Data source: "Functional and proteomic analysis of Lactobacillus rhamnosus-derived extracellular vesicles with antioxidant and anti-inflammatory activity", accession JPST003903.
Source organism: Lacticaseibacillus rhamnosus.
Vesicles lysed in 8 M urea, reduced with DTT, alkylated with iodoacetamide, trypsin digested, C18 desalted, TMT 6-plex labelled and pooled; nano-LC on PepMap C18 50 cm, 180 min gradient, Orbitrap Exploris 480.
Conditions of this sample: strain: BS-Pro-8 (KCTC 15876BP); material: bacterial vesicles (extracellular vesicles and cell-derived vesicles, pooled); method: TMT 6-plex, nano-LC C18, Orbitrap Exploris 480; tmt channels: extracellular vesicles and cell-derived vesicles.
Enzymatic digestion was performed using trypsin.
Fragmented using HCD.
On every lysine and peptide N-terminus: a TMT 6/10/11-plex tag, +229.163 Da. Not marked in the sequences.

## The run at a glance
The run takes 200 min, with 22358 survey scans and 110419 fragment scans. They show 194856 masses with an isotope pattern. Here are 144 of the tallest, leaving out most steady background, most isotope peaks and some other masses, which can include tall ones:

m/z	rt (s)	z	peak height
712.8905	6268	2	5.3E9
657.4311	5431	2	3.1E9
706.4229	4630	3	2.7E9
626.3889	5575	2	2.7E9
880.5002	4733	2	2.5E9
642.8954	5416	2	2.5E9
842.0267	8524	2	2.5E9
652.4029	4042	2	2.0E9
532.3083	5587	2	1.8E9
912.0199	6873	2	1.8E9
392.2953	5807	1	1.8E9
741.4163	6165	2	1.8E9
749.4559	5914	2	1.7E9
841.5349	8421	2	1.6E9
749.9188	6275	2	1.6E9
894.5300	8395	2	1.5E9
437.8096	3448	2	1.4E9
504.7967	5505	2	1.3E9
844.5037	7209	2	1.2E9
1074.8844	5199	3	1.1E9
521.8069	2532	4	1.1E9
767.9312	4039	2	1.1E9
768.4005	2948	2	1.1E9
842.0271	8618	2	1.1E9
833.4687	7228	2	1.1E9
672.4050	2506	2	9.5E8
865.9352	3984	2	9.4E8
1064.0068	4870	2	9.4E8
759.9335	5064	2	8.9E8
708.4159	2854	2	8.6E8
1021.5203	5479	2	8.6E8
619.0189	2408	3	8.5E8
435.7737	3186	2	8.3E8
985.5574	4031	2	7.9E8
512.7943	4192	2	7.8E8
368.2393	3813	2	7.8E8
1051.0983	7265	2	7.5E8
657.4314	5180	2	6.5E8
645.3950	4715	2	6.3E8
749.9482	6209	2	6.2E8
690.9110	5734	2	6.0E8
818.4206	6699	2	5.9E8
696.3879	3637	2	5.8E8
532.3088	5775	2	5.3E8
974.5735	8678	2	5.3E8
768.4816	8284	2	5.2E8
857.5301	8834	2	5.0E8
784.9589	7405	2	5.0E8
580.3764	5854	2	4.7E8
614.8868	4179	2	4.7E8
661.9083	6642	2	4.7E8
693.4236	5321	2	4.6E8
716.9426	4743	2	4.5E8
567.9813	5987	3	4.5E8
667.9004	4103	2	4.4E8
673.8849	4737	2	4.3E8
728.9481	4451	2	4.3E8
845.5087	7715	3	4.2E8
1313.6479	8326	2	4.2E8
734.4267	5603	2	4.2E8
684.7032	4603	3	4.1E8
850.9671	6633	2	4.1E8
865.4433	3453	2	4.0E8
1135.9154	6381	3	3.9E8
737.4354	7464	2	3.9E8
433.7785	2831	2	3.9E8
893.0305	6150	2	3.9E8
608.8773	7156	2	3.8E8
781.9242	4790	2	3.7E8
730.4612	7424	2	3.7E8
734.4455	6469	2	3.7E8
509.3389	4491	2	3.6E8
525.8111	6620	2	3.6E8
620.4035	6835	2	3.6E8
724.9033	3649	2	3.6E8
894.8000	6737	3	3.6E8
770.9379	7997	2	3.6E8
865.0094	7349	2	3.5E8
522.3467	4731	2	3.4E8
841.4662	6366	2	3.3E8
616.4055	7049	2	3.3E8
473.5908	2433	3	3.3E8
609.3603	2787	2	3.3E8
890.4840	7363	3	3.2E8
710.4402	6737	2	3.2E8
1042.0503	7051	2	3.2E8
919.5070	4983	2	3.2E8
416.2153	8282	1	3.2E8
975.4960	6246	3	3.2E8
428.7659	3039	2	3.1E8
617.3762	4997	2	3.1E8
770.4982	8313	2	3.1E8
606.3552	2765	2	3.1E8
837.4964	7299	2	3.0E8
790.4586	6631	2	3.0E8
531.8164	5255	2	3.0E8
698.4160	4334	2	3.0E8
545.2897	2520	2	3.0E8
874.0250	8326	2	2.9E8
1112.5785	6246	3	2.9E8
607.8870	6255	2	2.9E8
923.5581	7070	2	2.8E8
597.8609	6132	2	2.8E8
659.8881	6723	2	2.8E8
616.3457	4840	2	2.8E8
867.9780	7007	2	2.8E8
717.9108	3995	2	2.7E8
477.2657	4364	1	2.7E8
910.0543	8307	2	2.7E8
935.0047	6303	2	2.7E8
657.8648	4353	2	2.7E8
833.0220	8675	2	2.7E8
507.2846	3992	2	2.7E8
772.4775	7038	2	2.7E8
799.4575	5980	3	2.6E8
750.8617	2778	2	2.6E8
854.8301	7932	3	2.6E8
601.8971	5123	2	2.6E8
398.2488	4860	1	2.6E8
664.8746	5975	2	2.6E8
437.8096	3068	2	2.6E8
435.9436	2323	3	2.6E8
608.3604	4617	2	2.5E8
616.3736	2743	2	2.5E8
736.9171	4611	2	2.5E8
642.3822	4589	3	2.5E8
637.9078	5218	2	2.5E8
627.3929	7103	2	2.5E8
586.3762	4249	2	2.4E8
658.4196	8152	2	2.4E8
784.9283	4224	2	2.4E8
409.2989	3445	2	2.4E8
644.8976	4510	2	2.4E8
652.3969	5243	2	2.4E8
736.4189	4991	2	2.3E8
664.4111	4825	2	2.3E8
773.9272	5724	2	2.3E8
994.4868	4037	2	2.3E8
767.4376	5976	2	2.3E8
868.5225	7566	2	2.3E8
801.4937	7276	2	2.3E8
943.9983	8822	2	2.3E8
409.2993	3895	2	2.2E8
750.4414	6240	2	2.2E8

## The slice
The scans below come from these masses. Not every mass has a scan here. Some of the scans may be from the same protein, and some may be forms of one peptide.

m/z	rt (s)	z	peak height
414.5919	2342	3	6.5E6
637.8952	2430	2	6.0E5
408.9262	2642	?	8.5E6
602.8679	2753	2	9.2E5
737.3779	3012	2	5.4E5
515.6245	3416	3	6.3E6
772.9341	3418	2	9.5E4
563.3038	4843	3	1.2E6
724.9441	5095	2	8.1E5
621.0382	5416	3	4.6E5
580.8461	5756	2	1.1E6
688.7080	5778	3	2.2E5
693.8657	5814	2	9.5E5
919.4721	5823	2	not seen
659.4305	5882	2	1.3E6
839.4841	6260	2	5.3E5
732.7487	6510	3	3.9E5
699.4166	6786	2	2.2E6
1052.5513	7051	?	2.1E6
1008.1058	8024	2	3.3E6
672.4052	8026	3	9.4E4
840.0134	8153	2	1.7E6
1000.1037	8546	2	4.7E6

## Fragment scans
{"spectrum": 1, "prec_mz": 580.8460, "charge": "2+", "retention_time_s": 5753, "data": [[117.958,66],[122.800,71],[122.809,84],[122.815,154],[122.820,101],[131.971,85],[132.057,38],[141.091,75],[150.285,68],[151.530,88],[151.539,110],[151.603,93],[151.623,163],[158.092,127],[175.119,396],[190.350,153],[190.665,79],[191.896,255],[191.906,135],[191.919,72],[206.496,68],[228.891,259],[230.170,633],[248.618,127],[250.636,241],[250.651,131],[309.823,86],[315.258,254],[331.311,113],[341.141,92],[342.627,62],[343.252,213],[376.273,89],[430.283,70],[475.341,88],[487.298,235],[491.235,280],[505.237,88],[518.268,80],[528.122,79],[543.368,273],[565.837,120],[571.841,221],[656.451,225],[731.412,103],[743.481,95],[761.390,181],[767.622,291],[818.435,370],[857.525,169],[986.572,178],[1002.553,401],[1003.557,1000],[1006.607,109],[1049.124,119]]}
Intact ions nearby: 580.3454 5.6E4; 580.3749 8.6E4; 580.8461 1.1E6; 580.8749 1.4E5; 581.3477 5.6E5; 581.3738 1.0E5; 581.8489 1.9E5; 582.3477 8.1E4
Interpreted peaks:
* 175.119 = y1
* 505.237 = y5
* 731.412 = y7
* 818.435 = y8
* 343.252 = b1
* 430.283 = b2
* 543.368 = b3
* 656.451 = b4
* 743.481 = b5
* 857.525 = b7
* 986.572 = b8
* 158.092 = y1-NH3
* 315.258 = a1
* 571.841 = parent-H2O++
* 230.170 = cleaved tag
ID: LSLLSGGER
ID confidence: 0.99

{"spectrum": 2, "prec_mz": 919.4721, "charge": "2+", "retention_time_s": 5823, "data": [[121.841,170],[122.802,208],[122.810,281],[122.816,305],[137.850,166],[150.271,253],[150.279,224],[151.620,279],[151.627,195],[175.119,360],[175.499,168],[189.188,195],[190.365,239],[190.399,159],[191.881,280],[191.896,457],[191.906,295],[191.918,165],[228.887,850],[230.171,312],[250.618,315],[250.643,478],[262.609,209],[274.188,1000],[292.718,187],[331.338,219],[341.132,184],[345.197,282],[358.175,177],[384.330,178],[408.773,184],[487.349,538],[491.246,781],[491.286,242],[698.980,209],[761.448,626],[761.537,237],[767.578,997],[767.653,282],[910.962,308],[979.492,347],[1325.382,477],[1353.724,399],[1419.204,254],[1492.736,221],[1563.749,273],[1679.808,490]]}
Interpreted peaks:
* 175.119 = y1
* 274.188 = y2
* 1492.736 = y13
* 345.197 = b1
* 979.492 = b7
* 1563.749 = b12
* 230.171 = cleaved tag
ID: DGTSEFLLNNQDVR as its M+1 isotope
ID confidence: 0.70

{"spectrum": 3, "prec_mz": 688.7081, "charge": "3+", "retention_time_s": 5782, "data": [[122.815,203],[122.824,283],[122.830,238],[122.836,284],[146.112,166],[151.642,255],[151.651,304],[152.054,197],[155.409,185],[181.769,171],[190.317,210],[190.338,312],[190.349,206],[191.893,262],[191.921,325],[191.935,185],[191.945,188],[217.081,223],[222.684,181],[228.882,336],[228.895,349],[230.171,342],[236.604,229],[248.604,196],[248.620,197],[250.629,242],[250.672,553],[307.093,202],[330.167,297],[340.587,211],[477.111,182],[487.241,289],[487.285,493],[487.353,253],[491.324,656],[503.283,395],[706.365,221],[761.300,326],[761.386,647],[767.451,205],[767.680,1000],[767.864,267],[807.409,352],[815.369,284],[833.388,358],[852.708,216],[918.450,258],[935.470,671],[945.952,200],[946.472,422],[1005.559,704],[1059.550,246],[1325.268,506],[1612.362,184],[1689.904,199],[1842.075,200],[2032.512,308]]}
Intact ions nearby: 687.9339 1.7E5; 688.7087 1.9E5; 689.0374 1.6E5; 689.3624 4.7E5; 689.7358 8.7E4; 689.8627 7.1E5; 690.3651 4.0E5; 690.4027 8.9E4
Interpreted peaks:
* 1005.559 = y10
* 503.283 = y10++
* 833.388 = b6
* 946.472 = b7
* 1059.550 = b8
* 815.369 = b6-H2O
* 230.171 = cleaved tag
ID: QDADSSIIPLAHAVNAGR
ID confidence: 0.45

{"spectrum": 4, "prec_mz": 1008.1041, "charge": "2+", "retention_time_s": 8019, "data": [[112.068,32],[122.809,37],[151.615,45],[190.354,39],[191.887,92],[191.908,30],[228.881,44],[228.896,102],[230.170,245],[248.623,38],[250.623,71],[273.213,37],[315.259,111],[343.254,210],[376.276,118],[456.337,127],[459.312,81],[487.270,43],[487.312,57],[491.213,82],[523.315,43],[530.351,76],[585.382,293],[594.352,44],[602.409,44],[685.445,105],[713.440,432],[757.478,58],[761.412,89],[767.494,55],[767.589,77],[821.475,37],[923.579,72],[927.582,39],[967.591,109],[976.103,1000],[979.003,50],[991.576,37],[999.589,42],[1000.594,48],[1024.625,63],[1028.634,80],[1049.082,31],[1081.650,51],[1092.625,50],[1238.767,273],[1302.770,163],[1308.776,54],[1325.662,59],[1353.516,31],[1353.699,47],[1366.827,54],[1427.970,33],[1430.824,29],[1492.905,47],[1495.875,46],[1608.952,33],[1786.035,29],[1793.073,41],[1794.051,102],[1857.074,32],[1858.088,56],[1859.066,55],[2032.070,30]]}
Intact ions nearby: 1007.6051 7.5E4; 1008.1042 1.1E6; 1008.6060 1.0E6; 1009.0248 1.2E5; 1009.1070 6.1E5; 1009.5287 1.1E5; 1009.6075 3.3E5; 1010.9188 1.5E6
Interpreted peaks:
* 376.276 = y1
* 523.315 = y2
* 594.352 = y3
* 821.475 = y5
* 991.576 = y7
* 1092.625 = y8
* 1302.770 = y10
* 1430.824 = y11
* 343.254 = b1
* 456.337 = b2
* 585.382 = b3
* 713.440 = b4
* 923.579 = b6
* 1024.625 = b7
* 1081.650 = b8
* 1308.776 = b10
* 1492.905 = b12
* 459.312 = y2-CH4SO
* 530.351 = y3-CH4SO
* 757.478 = y5-CH4SO
* 927.582 = y7-CH4SO
* 1028.634 = y8-CH4SO
* 1238.767 = y10-CH4SO
* 1366.827 = y11-CH4SO
* 1495.875 = y12-CH4SO
* 1608.952 = y13-CH4SO
* 315.259 = a1
* 685.445 = a4
* 976.103 = parent-CH4SO++
* 999.589 = parent-NH3++
* 230.170 = cleaved tag
ID: ILEQPITGINIAM[+15.9949]K
ID confidence: 0.99

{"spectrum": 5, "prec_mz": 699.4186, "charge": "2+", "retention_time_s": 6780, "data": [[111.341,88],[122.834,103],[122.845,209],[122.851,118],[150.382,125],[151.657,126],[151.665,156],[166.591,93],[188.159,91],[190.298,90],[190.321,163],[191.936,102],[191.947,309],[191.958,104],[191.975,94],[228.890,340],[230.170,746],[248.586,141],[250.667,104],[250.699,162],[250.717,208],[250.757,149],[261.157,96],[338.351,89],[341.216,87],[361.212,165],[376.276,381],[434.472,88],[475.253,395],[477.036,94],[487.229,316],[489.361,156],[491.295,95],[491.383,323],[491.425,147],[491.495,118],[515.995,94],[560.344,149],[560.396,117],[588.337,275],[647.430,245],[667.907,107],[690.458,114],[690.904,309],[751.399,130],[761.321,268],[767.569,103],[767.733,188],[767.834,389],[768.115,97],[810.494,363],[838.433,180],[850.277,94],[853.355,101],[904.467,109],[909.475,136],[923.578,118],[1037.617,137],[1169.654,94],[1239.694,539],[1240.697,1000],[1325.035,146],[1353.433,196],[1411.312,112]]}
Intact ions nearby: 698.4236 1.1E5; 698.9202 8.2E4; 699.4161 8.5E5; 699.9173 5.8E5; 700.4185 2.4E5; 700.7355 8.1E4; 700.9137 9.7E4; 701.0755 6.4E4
Interpreted peaks:
* 376.276 = y1
* 489.361 = y2
* 560.396 = y3
* 647.430 = y4
* 810.494 = y5
* 923.578 = y6
* 1037.617 = y7
* 361.212 = b1
* 475.253 = b2
* 588.337 = b3
* 751.399 = b4
* 838.433 = b5
* 909.475 = b6
* 560.344 = a3
* 690.904 = parent-NH3++
* 230.170 = cleaved tag
ID: MNIYSALK
ID confidence: 0.99

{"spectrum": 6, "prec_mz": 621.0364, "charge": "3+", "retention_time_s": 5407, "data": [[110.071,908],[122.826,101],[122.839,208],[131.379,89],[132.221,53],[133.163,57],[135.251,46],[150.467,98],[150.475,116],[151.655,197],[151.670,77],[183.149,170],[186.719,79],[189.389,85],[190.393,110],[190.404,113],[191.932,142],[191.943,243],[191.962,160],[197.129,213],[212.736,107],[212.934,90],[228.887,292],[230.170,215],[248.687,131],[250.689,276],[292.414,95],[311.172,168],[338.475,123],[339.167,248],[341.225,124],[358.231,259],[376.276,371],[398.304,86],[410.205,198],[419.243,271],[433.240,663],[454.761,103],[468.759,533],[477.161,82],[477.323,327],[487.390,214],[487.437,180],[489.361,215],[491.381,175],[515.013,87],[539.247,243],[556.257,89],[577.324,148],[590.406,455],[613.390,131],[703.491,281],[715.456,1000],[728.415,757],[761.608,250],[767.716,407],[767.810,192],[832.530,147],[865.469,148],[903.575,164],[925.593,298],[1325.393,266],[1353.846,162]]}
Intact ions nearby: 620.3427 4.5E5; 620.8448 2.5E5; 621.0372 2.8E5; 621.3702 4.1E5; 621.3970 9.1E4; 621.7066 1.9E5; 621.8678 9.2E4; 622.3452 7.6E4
Interpreted peaks:
* 376.276 = y1
* 489.361 = y2
* 715.456 = y4
* 358.231 = y4++
* 925.593 = y6
* 613.390 = b5
* 728.415 = b6
* 865.469 = b7
* 433.240 = b7++
* 468.759 = b8++
* 419.243 = internal HAPI
* 110.071 = immonium H
* 230.170 = cleaved tag
ID: AAVAADHAPIPELK
ID confidence: 0.99

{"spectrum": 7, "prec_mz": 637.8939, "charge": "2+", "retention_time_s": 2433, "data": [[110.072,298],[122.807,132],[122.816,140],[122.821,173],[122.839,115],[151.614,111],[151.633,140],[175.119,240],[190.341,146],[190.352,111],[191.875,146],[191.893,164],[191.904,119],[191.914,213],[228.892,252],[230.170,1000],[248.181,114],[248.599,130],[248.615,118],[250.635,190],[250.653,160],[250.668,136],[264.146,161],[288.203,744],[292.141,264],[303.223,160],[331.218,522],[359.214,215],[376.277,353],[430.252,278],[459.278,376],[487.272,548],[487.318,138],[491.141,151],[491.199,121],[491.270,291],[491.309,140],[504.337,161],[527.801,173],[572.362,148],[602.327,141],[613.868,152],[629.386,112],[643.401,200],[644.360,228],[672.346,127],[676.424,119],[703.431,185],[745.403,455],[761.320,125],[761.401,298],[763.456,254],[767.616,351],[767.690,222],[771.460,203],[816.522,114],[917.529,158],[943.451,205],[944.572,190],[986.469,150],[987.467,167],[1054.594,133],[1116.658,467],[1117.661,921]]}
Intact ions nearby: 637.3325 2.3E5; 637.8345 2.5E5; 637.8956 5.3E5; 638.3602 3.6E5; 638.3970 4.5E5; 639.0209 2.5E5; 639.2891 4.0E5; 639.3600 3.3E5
Interpreted peaks:
* 376.277 = y1
* 504.337 = y2
* 703.431 = y4
* 816.522 = y5
* 944.572 = y6
* 331.218 = b1
* 459.278 = b2
* 572.362 = b3
* 643.401 = b4
* 771.460 = b5
* 303.223 = a1
* 629.386 = parent-NH3++
* 230.170 = cleaved tag
ID: TQLAQQK
ID confidence: 0.99

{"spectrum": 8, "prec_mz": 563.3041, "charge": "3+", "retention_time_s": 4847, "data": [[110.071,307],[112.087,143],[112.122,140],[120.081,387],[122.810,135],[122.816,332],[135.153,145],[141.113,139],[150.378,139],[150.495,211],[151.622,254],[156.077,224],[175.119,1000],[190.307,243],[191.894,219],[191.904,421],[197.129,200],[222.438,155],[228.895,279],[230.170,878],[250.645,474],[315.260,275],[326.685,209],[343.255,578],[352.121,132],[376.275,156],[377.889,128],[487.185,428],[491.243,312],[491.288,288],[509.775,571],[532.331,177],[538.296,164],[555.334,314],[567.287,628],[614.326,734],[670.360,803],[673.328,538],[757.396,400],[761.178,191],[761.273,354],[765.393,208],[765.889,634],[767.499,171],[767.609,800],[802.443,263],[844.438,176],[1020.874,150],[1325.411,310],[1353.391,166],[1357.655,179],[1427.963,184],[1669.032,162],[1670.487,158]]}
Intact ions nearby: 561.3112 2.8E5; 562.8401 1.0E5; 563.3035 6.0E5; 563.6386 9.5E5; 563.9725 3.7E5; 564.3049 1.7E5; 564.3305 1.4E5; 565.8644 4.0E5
Interpreted peaks:
* 175.119 = y1
* 614.326 = y5
* 509.775 = y8++
* 567.287 = y9++
* 673.328 = y11++
* 343.255 = b1
* 555.334 = b3
* 670.360 = b4
* 757.396 = b11++
* 315.260 = a1
* 112.087 = immonium R-NH3
* 120.081 = immonium F
* 230.170 = cleaved tag
ID: LPDDFTRPQVDR
ID confidence: 0.80

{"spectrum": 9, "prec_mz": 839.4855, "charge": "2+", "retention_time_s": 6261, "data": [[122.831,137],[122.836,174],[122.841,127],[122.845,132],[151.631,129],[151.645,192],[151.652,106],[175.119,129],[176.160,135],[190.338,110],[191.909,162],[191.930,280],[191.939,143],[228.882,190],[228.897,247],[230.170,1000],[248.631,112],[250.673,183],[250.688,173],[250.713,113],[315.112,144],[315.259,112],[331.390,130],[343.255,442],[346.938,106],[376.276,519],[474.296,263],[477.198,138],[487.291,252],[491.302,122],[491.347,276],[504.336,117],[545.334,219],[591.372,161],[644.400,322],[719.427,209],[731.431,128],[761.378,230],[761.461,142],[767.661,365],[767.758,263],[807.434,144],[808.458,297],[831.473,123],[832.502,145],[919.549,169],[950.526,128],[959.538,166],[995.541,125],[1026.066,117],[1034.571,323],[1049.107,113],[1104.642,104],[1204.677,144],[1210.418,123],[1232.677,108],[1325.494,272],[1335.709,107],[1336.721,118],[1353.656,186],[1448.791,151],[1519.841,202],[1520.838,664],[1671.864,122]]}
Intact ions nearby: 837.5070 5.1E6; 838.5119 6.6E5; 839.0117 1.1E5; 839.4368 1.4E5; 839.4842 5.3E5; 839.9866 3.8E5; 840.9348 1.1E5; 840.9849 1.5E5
Interpreted peaks:
* 376.276 = y1
* 504.336 = y2
* 591.372 = y3
* 719.427 = y4
* 1034.571 = y7
* 1204.677 = y9
* 1335.709 = y10
* 343.255 = b1
* 474.296 = b2
* 545.334 = b3
* 644.400 = b4
* 731.431 = b5
* 959.538 = b7
* 315.259 = a1
* 230.170 = cleaved tag
* 1336.721 = y10 isotope
ID: IMAVSLDQSQK
ID confidence: 0.99

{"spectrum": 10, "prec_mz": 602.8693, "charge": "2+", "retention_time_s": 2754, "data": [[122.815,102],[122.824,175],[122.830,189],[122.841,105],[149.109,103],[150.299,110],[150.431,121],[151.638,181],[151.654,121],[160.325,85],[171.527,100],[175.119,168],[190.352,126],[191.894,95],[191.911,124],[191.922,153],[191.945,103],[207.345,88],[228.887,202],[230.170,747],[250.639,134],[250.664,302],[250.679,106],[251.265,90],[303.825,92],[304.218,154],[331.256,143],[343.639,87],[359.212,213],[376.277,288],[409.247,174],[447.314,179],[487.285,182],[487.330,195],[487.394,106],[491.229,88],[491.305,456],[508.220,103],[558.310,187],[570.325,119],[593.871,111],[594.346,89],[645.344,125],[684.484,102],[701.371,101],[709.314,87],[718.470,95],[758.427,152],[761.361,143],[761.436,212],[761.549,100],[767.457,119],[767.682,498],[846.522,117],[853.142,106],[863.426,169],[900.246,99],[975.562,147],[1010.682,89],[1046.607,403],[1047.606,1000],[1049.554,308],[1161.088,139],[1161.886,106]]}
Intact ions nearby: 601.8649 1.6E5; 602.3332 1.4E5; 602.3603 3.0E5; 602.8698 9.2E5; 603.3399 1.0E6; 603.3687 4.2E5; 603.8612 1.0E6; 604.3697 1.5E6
Interpreted peaks:
* 376.277 = y1
* 447.314 = y2
* 718.470 = y5
* 846.522 = y6
* 359.212 = b1
* 558.310 = b3
* 645.344 = b4
* 758.427 = b5
* 593.871 = parent-H2O++
* 230.170 = cleaved tag
ID: EQASLAK
ID confidence: 0.90

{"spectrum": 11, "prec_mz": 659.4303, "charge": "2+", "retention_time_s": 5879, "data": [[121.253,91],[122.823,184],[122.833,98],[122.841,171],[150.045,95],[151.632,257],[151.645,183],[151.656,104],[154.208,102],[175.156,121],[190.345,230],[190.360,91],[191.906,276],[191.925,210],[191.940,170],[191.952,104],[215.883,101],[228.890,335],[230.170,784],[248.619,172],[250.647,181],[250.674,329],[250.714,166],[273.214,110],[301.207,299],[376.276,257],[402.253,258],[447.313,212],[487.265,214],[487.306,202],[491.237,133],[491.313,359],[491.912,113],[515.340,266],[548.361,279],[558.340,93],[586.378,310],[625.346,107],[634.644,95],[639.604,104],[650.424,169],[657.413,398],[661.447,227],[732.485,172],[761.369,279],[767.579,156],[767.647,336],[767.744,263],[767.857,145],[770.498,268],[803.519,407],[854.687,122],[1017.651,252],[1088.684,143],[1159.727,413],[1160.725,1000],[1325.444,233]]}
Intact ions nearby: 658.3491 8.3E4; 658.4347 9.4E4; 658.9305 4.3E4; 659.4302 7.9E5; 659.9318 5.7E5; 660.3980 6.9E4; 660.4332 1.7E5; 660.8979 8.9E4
Interpreted peaks:
* 376.276 = y1
* 447.313 = y2
* 548.361 = y3
* 661.447 = y4
* 732.485 = y5
* 803.519 = y6
* 1017.651 = y8
* 301.207 = b1
* 402.253 = b2
* 515.340 = b3
* 586.378 = b4
* 657.413 = b5
* 770.498 = b6
* 273.214 = a1
* 650.424 = parent-H2O++
* 230.170 = cleaved tag
ID: ATIAALTAK
ID confidence: 0.99

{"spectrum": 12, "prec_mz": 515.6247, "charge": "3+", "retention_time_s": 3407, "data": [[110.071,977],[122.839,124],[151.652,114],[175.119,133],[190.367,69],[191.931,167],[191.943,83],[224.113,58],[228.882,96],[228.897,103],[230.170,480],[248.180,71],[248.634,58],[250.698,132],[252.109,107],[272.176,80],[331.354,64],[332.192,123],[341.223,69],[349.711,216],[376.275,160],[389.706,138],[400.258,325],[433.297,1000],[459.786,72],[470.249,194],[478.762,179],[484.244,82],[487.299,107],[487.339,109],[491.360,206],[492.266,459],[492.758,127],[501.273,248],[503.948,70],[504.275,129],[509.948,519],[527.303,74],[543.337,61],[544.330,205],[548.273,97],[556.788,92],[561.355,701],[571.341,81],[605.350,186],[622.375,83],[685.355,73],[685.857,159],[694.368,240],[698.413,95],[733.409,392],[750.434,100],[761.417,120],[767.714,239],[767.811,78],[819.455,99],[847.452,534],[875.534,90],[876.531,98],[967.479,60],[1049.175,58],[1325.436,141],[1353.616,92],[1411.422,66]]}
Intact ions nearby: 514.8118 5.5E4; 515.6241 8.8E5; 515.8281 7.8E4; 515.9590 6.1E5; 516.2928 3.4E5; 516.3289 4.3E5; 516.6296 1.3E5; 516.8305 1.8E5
Interpreted peaks:
* 376.275 = y1
* 433.297 = y2
* 561.355 = y3
* 698.413 = y4
* 349.711 = y4++
* 527.303 = y7++
* 492.266 = b2
* 605.350 = b3
* 733.409 = b4
* 847.452 = b5
* 492.758 = b6++
* 556.788 = b7++
* 544.330 = y3-NH3
* 967.479 = b6-NH3
* 484.244 = b6-NH3++
* 548.273 = b7-NH3++
* 819.455 = a5
* 509.948 = parent-NH3+++
* 224.113 = internal NH-CO
* 252.109 = internal NH
* 110.071 = immonium H
* 230.170 = cleaved tag
ID: FDLQNHQGK
ID confidence: 0.99

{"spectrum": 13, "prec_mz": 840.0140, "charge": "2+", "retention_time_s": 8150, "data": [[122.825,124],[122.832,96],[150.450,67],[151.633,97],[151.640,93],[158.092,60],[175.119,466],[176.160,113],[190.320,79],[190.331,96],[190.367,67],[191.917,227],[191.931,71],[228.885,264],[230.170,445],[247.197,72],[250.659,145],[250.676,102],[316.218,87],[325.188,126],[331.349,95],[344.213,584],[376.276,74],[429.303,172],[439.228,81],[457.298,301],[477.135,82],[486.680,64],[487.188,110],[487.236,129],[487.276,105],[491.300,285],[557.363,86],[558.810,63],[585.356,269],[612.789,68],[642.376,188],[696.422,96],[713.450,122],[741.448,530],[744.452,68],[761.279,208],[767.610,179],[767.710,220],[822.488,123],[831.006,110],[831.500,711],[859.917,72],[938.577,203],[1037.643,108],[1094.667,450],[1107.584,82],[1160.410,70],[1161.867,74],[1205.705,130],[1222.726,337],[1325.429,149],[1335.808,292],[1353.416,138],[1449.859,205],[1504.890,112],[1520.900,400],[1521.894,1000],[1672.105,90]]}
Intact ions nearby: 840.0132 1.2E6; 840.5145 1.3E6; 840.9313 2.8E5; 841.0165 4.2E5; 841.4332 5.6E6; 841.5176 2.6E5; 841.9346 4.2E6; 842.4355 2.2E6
Interpreted peaks:
* 175.119 = y1
* 938.577 = y8
* 1037.643 = y9
* 1094.667 = y10
* 1222.726 = y11
* 1335.808 = y12
* 344.213 = b1
* 457.298 = b2
* 585.356 = b3
* 642.376 = b4
* 741.448 = b5
* 1504.890 = b12
* 158.092 = y1-NH3
* 1205.705 = y11-NH3
* 316.218 = a1
* 429.303 = a2
* 557.363 = a3
* 713.450 = a5
* 831.006 = parent-H2O++
* 831.500 = parent-NH3++
* 325.188 = internal PLN
* 439.228 = internal PLNN
* 230.170 = cleaved tag
ID: NLQGVVPLNNLLR
ID confidence: 0.99

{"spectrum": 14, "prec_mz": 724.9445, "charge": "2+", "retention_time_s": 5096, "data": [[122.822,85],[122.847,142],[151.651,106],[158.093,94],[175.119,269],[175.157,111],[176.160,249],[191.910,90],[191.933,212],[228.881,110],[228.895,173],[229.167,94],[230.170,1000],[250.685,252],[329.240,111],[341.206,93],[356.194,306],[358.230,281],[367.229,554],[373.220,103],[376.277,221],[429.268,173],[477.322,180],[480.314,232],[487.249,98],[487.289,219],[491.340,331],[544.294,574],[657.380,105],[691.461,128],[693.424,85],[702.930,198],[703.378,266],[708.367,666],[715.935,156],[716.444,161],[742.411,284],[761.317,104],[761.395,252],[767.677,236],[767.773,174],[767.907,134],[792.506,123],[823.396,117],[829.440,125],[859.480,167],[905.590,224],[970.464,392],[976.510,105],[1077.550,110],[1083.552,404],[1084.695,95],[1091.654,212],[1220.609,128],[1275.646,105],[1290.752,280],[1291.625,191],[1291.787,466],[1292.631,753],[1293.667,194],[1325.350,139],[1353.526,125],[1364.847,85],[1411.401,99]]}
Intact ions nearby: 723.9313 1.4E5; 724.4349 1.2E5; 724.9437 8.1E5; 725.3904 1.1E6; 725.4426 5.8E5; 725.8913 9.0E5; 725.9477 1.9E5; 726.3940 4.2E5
Interpreted peaks:
* 376.277 = y1
* 477.322 = y2
* 691.461 = y4
* 792.506 = y5
* 905.590 = y6
* 1091.654 = y8
* 358.230 = b1
* 429.268 = b2
* 544.294 = b3
* 657.380 = b4
* 859.480 = b6
* 715.935 = parent-H2O++
* 230.170 = cleaved tag
ID: QADLTTLTK
ID confidence: 0.99
Likely also present: HIFDSFTPTR/2 at m/z 725.39, with y1 175.119, y3 373.220, b2 480.314, y6 708.367, b4 742.411, y7 823.396, b5 829.440, y8 970.464, b6 976.510, y9 1083.552

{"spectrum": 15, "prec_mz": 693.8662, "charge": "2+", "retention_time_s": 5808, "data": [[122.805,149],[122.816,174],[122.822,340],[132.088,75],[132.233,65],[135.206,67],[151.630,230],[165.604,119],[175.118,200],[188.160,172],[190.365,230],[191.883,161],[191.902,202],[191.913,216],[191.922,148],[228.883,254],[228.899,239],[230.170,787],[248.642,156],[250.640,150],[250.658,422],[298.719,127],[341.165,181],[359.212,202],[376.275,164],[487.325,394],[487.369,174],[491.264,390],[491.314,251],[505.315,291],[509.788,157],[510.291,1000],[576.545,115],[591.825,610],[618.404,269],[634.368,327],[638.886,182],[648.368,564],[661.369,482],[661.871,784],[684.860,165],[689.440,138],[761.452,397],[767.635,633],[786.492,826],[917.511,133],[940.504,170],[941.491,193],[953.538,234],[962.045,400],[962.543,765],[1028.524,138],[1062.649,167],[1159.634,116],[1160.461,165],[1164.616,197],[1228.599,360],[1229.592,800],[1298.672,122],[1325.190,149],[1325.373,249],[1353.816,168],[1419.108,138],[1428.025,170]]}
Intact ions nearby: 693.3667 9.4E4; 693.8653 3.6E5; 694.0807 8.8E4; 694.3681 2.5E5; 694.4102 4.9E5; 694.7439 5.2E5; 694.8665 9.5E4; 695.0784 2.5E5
Interpreted peaks:
* 175.118 = y1
* 941.491 = y8
* 1028.524 = y9
* 359.212 = b1
* 940.504 = b6
* 684.860 = parent-H2O++
* 230.170 = cleaved tag
ID: ESFSFISQGR
ID confidence: 0.60
Likely also present: TTDKDYLPAIEK/3 at m/z 694.41, with y1 376.275, y3 618.404, y4 689.440, y5 786.492, y7 1062.649

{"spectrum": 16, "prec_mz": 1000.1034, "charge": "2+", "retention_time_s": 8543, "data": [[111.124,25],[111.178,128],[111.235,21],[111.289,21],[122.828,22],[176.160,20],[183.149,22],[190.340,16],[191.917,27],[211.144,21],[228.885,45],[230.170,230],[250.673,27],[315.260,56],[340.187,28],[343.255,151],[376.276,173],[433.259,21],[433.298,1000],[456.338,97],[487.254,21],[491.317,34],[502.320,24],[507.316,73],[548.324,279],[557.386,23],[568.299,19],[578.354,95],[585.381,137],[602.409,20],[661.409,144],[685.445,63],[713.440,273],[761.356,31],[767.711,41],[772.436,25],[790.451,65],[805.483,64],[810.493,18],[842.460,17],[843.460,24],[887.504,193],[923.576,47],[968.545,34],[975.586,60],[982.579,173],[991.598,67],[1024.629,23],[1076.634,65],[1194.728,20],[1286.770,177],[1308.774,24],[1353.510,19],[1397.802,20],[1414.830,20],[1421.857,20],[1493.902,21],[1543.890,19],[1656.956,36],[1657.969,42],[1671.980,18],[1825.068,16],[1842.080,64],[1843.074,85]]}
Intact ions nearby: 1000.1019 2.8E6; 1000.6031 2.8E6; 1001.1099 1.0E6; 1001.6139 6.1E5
Relative to scan 4, this peptide measures about 16.00 Da lighter. Shared peaks include scan 4's b1, b2, b3, b4, b6, b7, b10 and y1. Moved by the same mass: scan 4's y2 to 507.316, y3 to 578.354, y5 to 805.483, y7 to 975.586, y8 to 1076.634.
Interpreted peaks:
* 376.276 = y1
* 507.316 = y2
* 578.354 = y3
* 805.483 = y5
* 975.586 = y7
* 1076.634 = y8
* 1286.770 = y10
* 1414.830 = y11
* 772.436 = y12++
* 1656.956 = y13
* 343.255 = b1
* 456.338 = b2
* 585.381 = b3
* 713.440 = b4
* 810.493 = b5
* 923.576 = b6
* 1024.629 = b7
* 1194.728 = b9
* 1308.774 = b10
* 1421.857 = b11
* 1397.802 = y11-NH3
* 315.260 = a1
* 557.386 = a3
* 685.445 = a4
* 991.598 = parent-NH3++
* 230.170 = cleaved tag
* 1657.969 = y13 isotope
ID: ILEQPITGINIAMK
ID confidence: 0.99

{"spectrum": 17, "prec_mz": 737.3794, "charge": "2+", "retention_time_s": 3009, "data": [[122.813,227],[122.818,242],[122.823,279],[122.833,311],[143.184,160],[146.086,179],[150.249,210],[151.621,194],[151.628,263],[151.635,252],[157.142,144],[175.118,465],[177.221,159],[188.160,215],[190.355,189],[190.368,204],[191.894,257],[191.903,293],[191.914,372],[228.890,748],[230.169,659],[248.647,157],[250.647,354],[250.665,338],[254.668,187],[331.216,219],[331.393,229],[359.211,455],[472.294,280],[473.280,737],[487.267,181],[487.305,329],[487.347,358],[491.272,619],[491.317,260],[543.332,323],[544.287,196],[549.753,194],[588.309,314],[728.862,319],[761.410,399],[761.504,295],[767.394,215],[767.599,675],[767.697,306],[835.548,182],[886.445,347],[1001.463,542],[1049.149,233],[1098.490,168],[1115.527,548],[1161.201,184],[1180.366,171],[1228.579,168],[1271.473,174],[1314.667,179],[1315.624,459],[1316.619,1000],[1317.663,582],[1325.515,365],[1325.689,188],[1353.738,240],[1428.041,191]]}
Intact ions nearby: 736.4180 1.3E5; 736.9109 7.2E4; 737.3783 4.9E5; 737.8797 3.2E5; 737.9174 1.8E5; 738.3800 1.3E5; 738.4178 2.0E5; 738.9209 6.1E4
Interpreted peaks:
* 175.118 = y1
* 473.280 = y4
* 588.309 = y5
* 359.211 = b1
* 472.294 = b2
* 543.332 = b3
* 886.445 = b6
* 1001.463 = b7
* 1115.527 = b8
* 1228.579 = b9
* 549.753 = y10-NH3++
* 1098.490 = b8-NH3
* 331.216 = a1
* 728.862 = parent-NH3++
* 230.169 = cleaved tag
ID: ELANNDDNLAR
ID confidence: 0.99

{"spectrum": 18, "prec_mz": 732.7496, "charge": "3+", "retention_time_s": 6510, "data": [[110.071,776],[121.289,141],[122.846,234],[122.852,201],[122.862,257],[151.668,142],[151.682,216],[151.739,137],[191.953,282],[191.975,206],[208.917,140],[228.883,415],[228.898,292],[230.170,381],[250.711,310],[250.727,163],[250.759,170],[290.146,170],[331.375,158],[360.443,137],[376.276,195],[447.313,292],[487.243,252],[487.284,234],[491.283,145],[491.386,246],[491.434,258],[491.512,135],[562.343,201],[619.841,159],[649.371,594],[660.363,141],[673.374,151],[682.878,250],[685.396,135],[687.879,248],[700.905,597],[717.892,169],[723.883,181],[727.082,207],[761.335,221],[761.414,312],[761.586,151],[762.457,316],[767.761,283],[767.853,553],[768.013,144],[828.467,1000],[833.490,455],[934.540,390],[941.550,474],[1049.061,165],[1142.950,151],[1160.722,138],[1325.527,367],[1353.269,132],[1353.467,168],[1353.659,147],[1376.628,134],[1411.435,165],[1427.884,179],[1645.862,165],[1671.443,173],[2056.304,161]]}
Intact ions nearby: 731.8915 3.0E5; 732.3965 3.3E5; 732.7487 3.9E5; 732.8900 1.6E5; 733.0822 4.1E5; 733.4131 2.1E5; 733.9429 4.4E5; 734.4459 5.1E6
Interpreted peaks:
* 376.276 = y1
* 447.313 = y2
* 562.343 = y3
* 649.371 = y4
* 762.457 = y5
* 833.490 = y6
* 934.540 = y7
* 828.467 = b6
* 941.550 = b7
* 717.892 = b12++
* 673.374 = b11-H2O++
* 110.071 = immonium H
* 230.170 = cleaved tag
ID: EALGIDLPSHTALSDAK
ID confidence: 0.99

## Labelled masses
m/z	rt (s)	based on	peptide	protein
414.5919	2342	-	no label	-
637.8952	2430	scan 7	TQLAQQK	smc
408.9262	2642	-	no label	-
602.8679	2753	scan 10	EQASLAK	smc
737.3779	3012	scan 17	ELANNDDNLAR	smc
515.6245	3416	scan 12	FDLQNHQGK	DUF960 domain-containing protein (A0A0E3CS30)
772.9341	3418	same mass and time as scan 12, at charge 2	FDLQNHQGK	DUF960 domain-containing protein (A0A0E3CS30)
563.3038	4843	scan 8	LPDDFTRPQVDR (uncertain)	recD2, if the peptide is right
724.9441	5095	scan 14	QADLTTLTK	smc
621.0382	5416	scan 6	AAVAADHAPIPELK	smc
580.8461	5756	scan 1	LSLLSGGER	smc
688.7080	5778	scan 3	QDADSSIIPLAHAVNAGR (only a guess)	recD2, if the peptide is right
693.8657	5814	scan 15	ESFSFISQGR (uncertain)	smc, if the peptide is right
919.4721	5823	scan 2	DGTSEFLLNNQDVR as its M+1 isotope (uncertain)	smc, if the peptide is right
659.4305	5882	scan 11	ATIAALTAK	smc
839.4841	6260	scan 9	IMAVSLDQSQK	smc
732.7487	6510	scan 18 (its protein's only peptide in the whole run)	EALGIDLPSHTALSDAK	DNA polymerase III subunit epsilon (A0AAP8LVC2) (rests on one peptide)
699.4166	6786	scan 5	MNIYSALK	Uncharacterized protein (A0A2A5L6A6)
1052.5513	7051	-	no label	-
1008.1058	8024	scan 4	ILEQPITGINIAM[+15.9949]K	Uncharacterized protein (A0A2A5L6A6)
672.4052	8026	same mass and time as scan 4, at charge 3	ILEQPITGINIAM[+15.9949]K	Uncharacterized protein (A0A2A5L6A6)
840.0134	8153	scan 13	NLQGVVPLNNLLR	DUF960 domain-containing protein (A0A0E3CS30)
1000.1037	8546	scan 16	ILEQPITGINIAMK	Uncharacterized protein (A0A2A5L6A6)

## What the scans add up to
- Scans 1, 6, 7, 9, 10, 11, 14 and 17: 8 peptides of Chromosome partition protein Smc (smc, A0AAP7FYN8). These scans cover residues 180-190, 207-213, 253-261, 358-364, 697-705, 954-967, 1083-1091 and 1170-1180 of its 1184 residues. Scans 2 and 15 may belong here too.
- Scans 4, 5 and 16: 2 peptides of Uncharacterized protein (BWR10_14000, A0A2A5L6A6). These scans cover residues 1-8 and 82-95 of its 107 residues.
- Scans 12 and 13: 2 peptides of DUF960 domain-containing protein (BWR10_07530, A0A0E3CS30). These scans cover residues 33-54 of its 105 residues.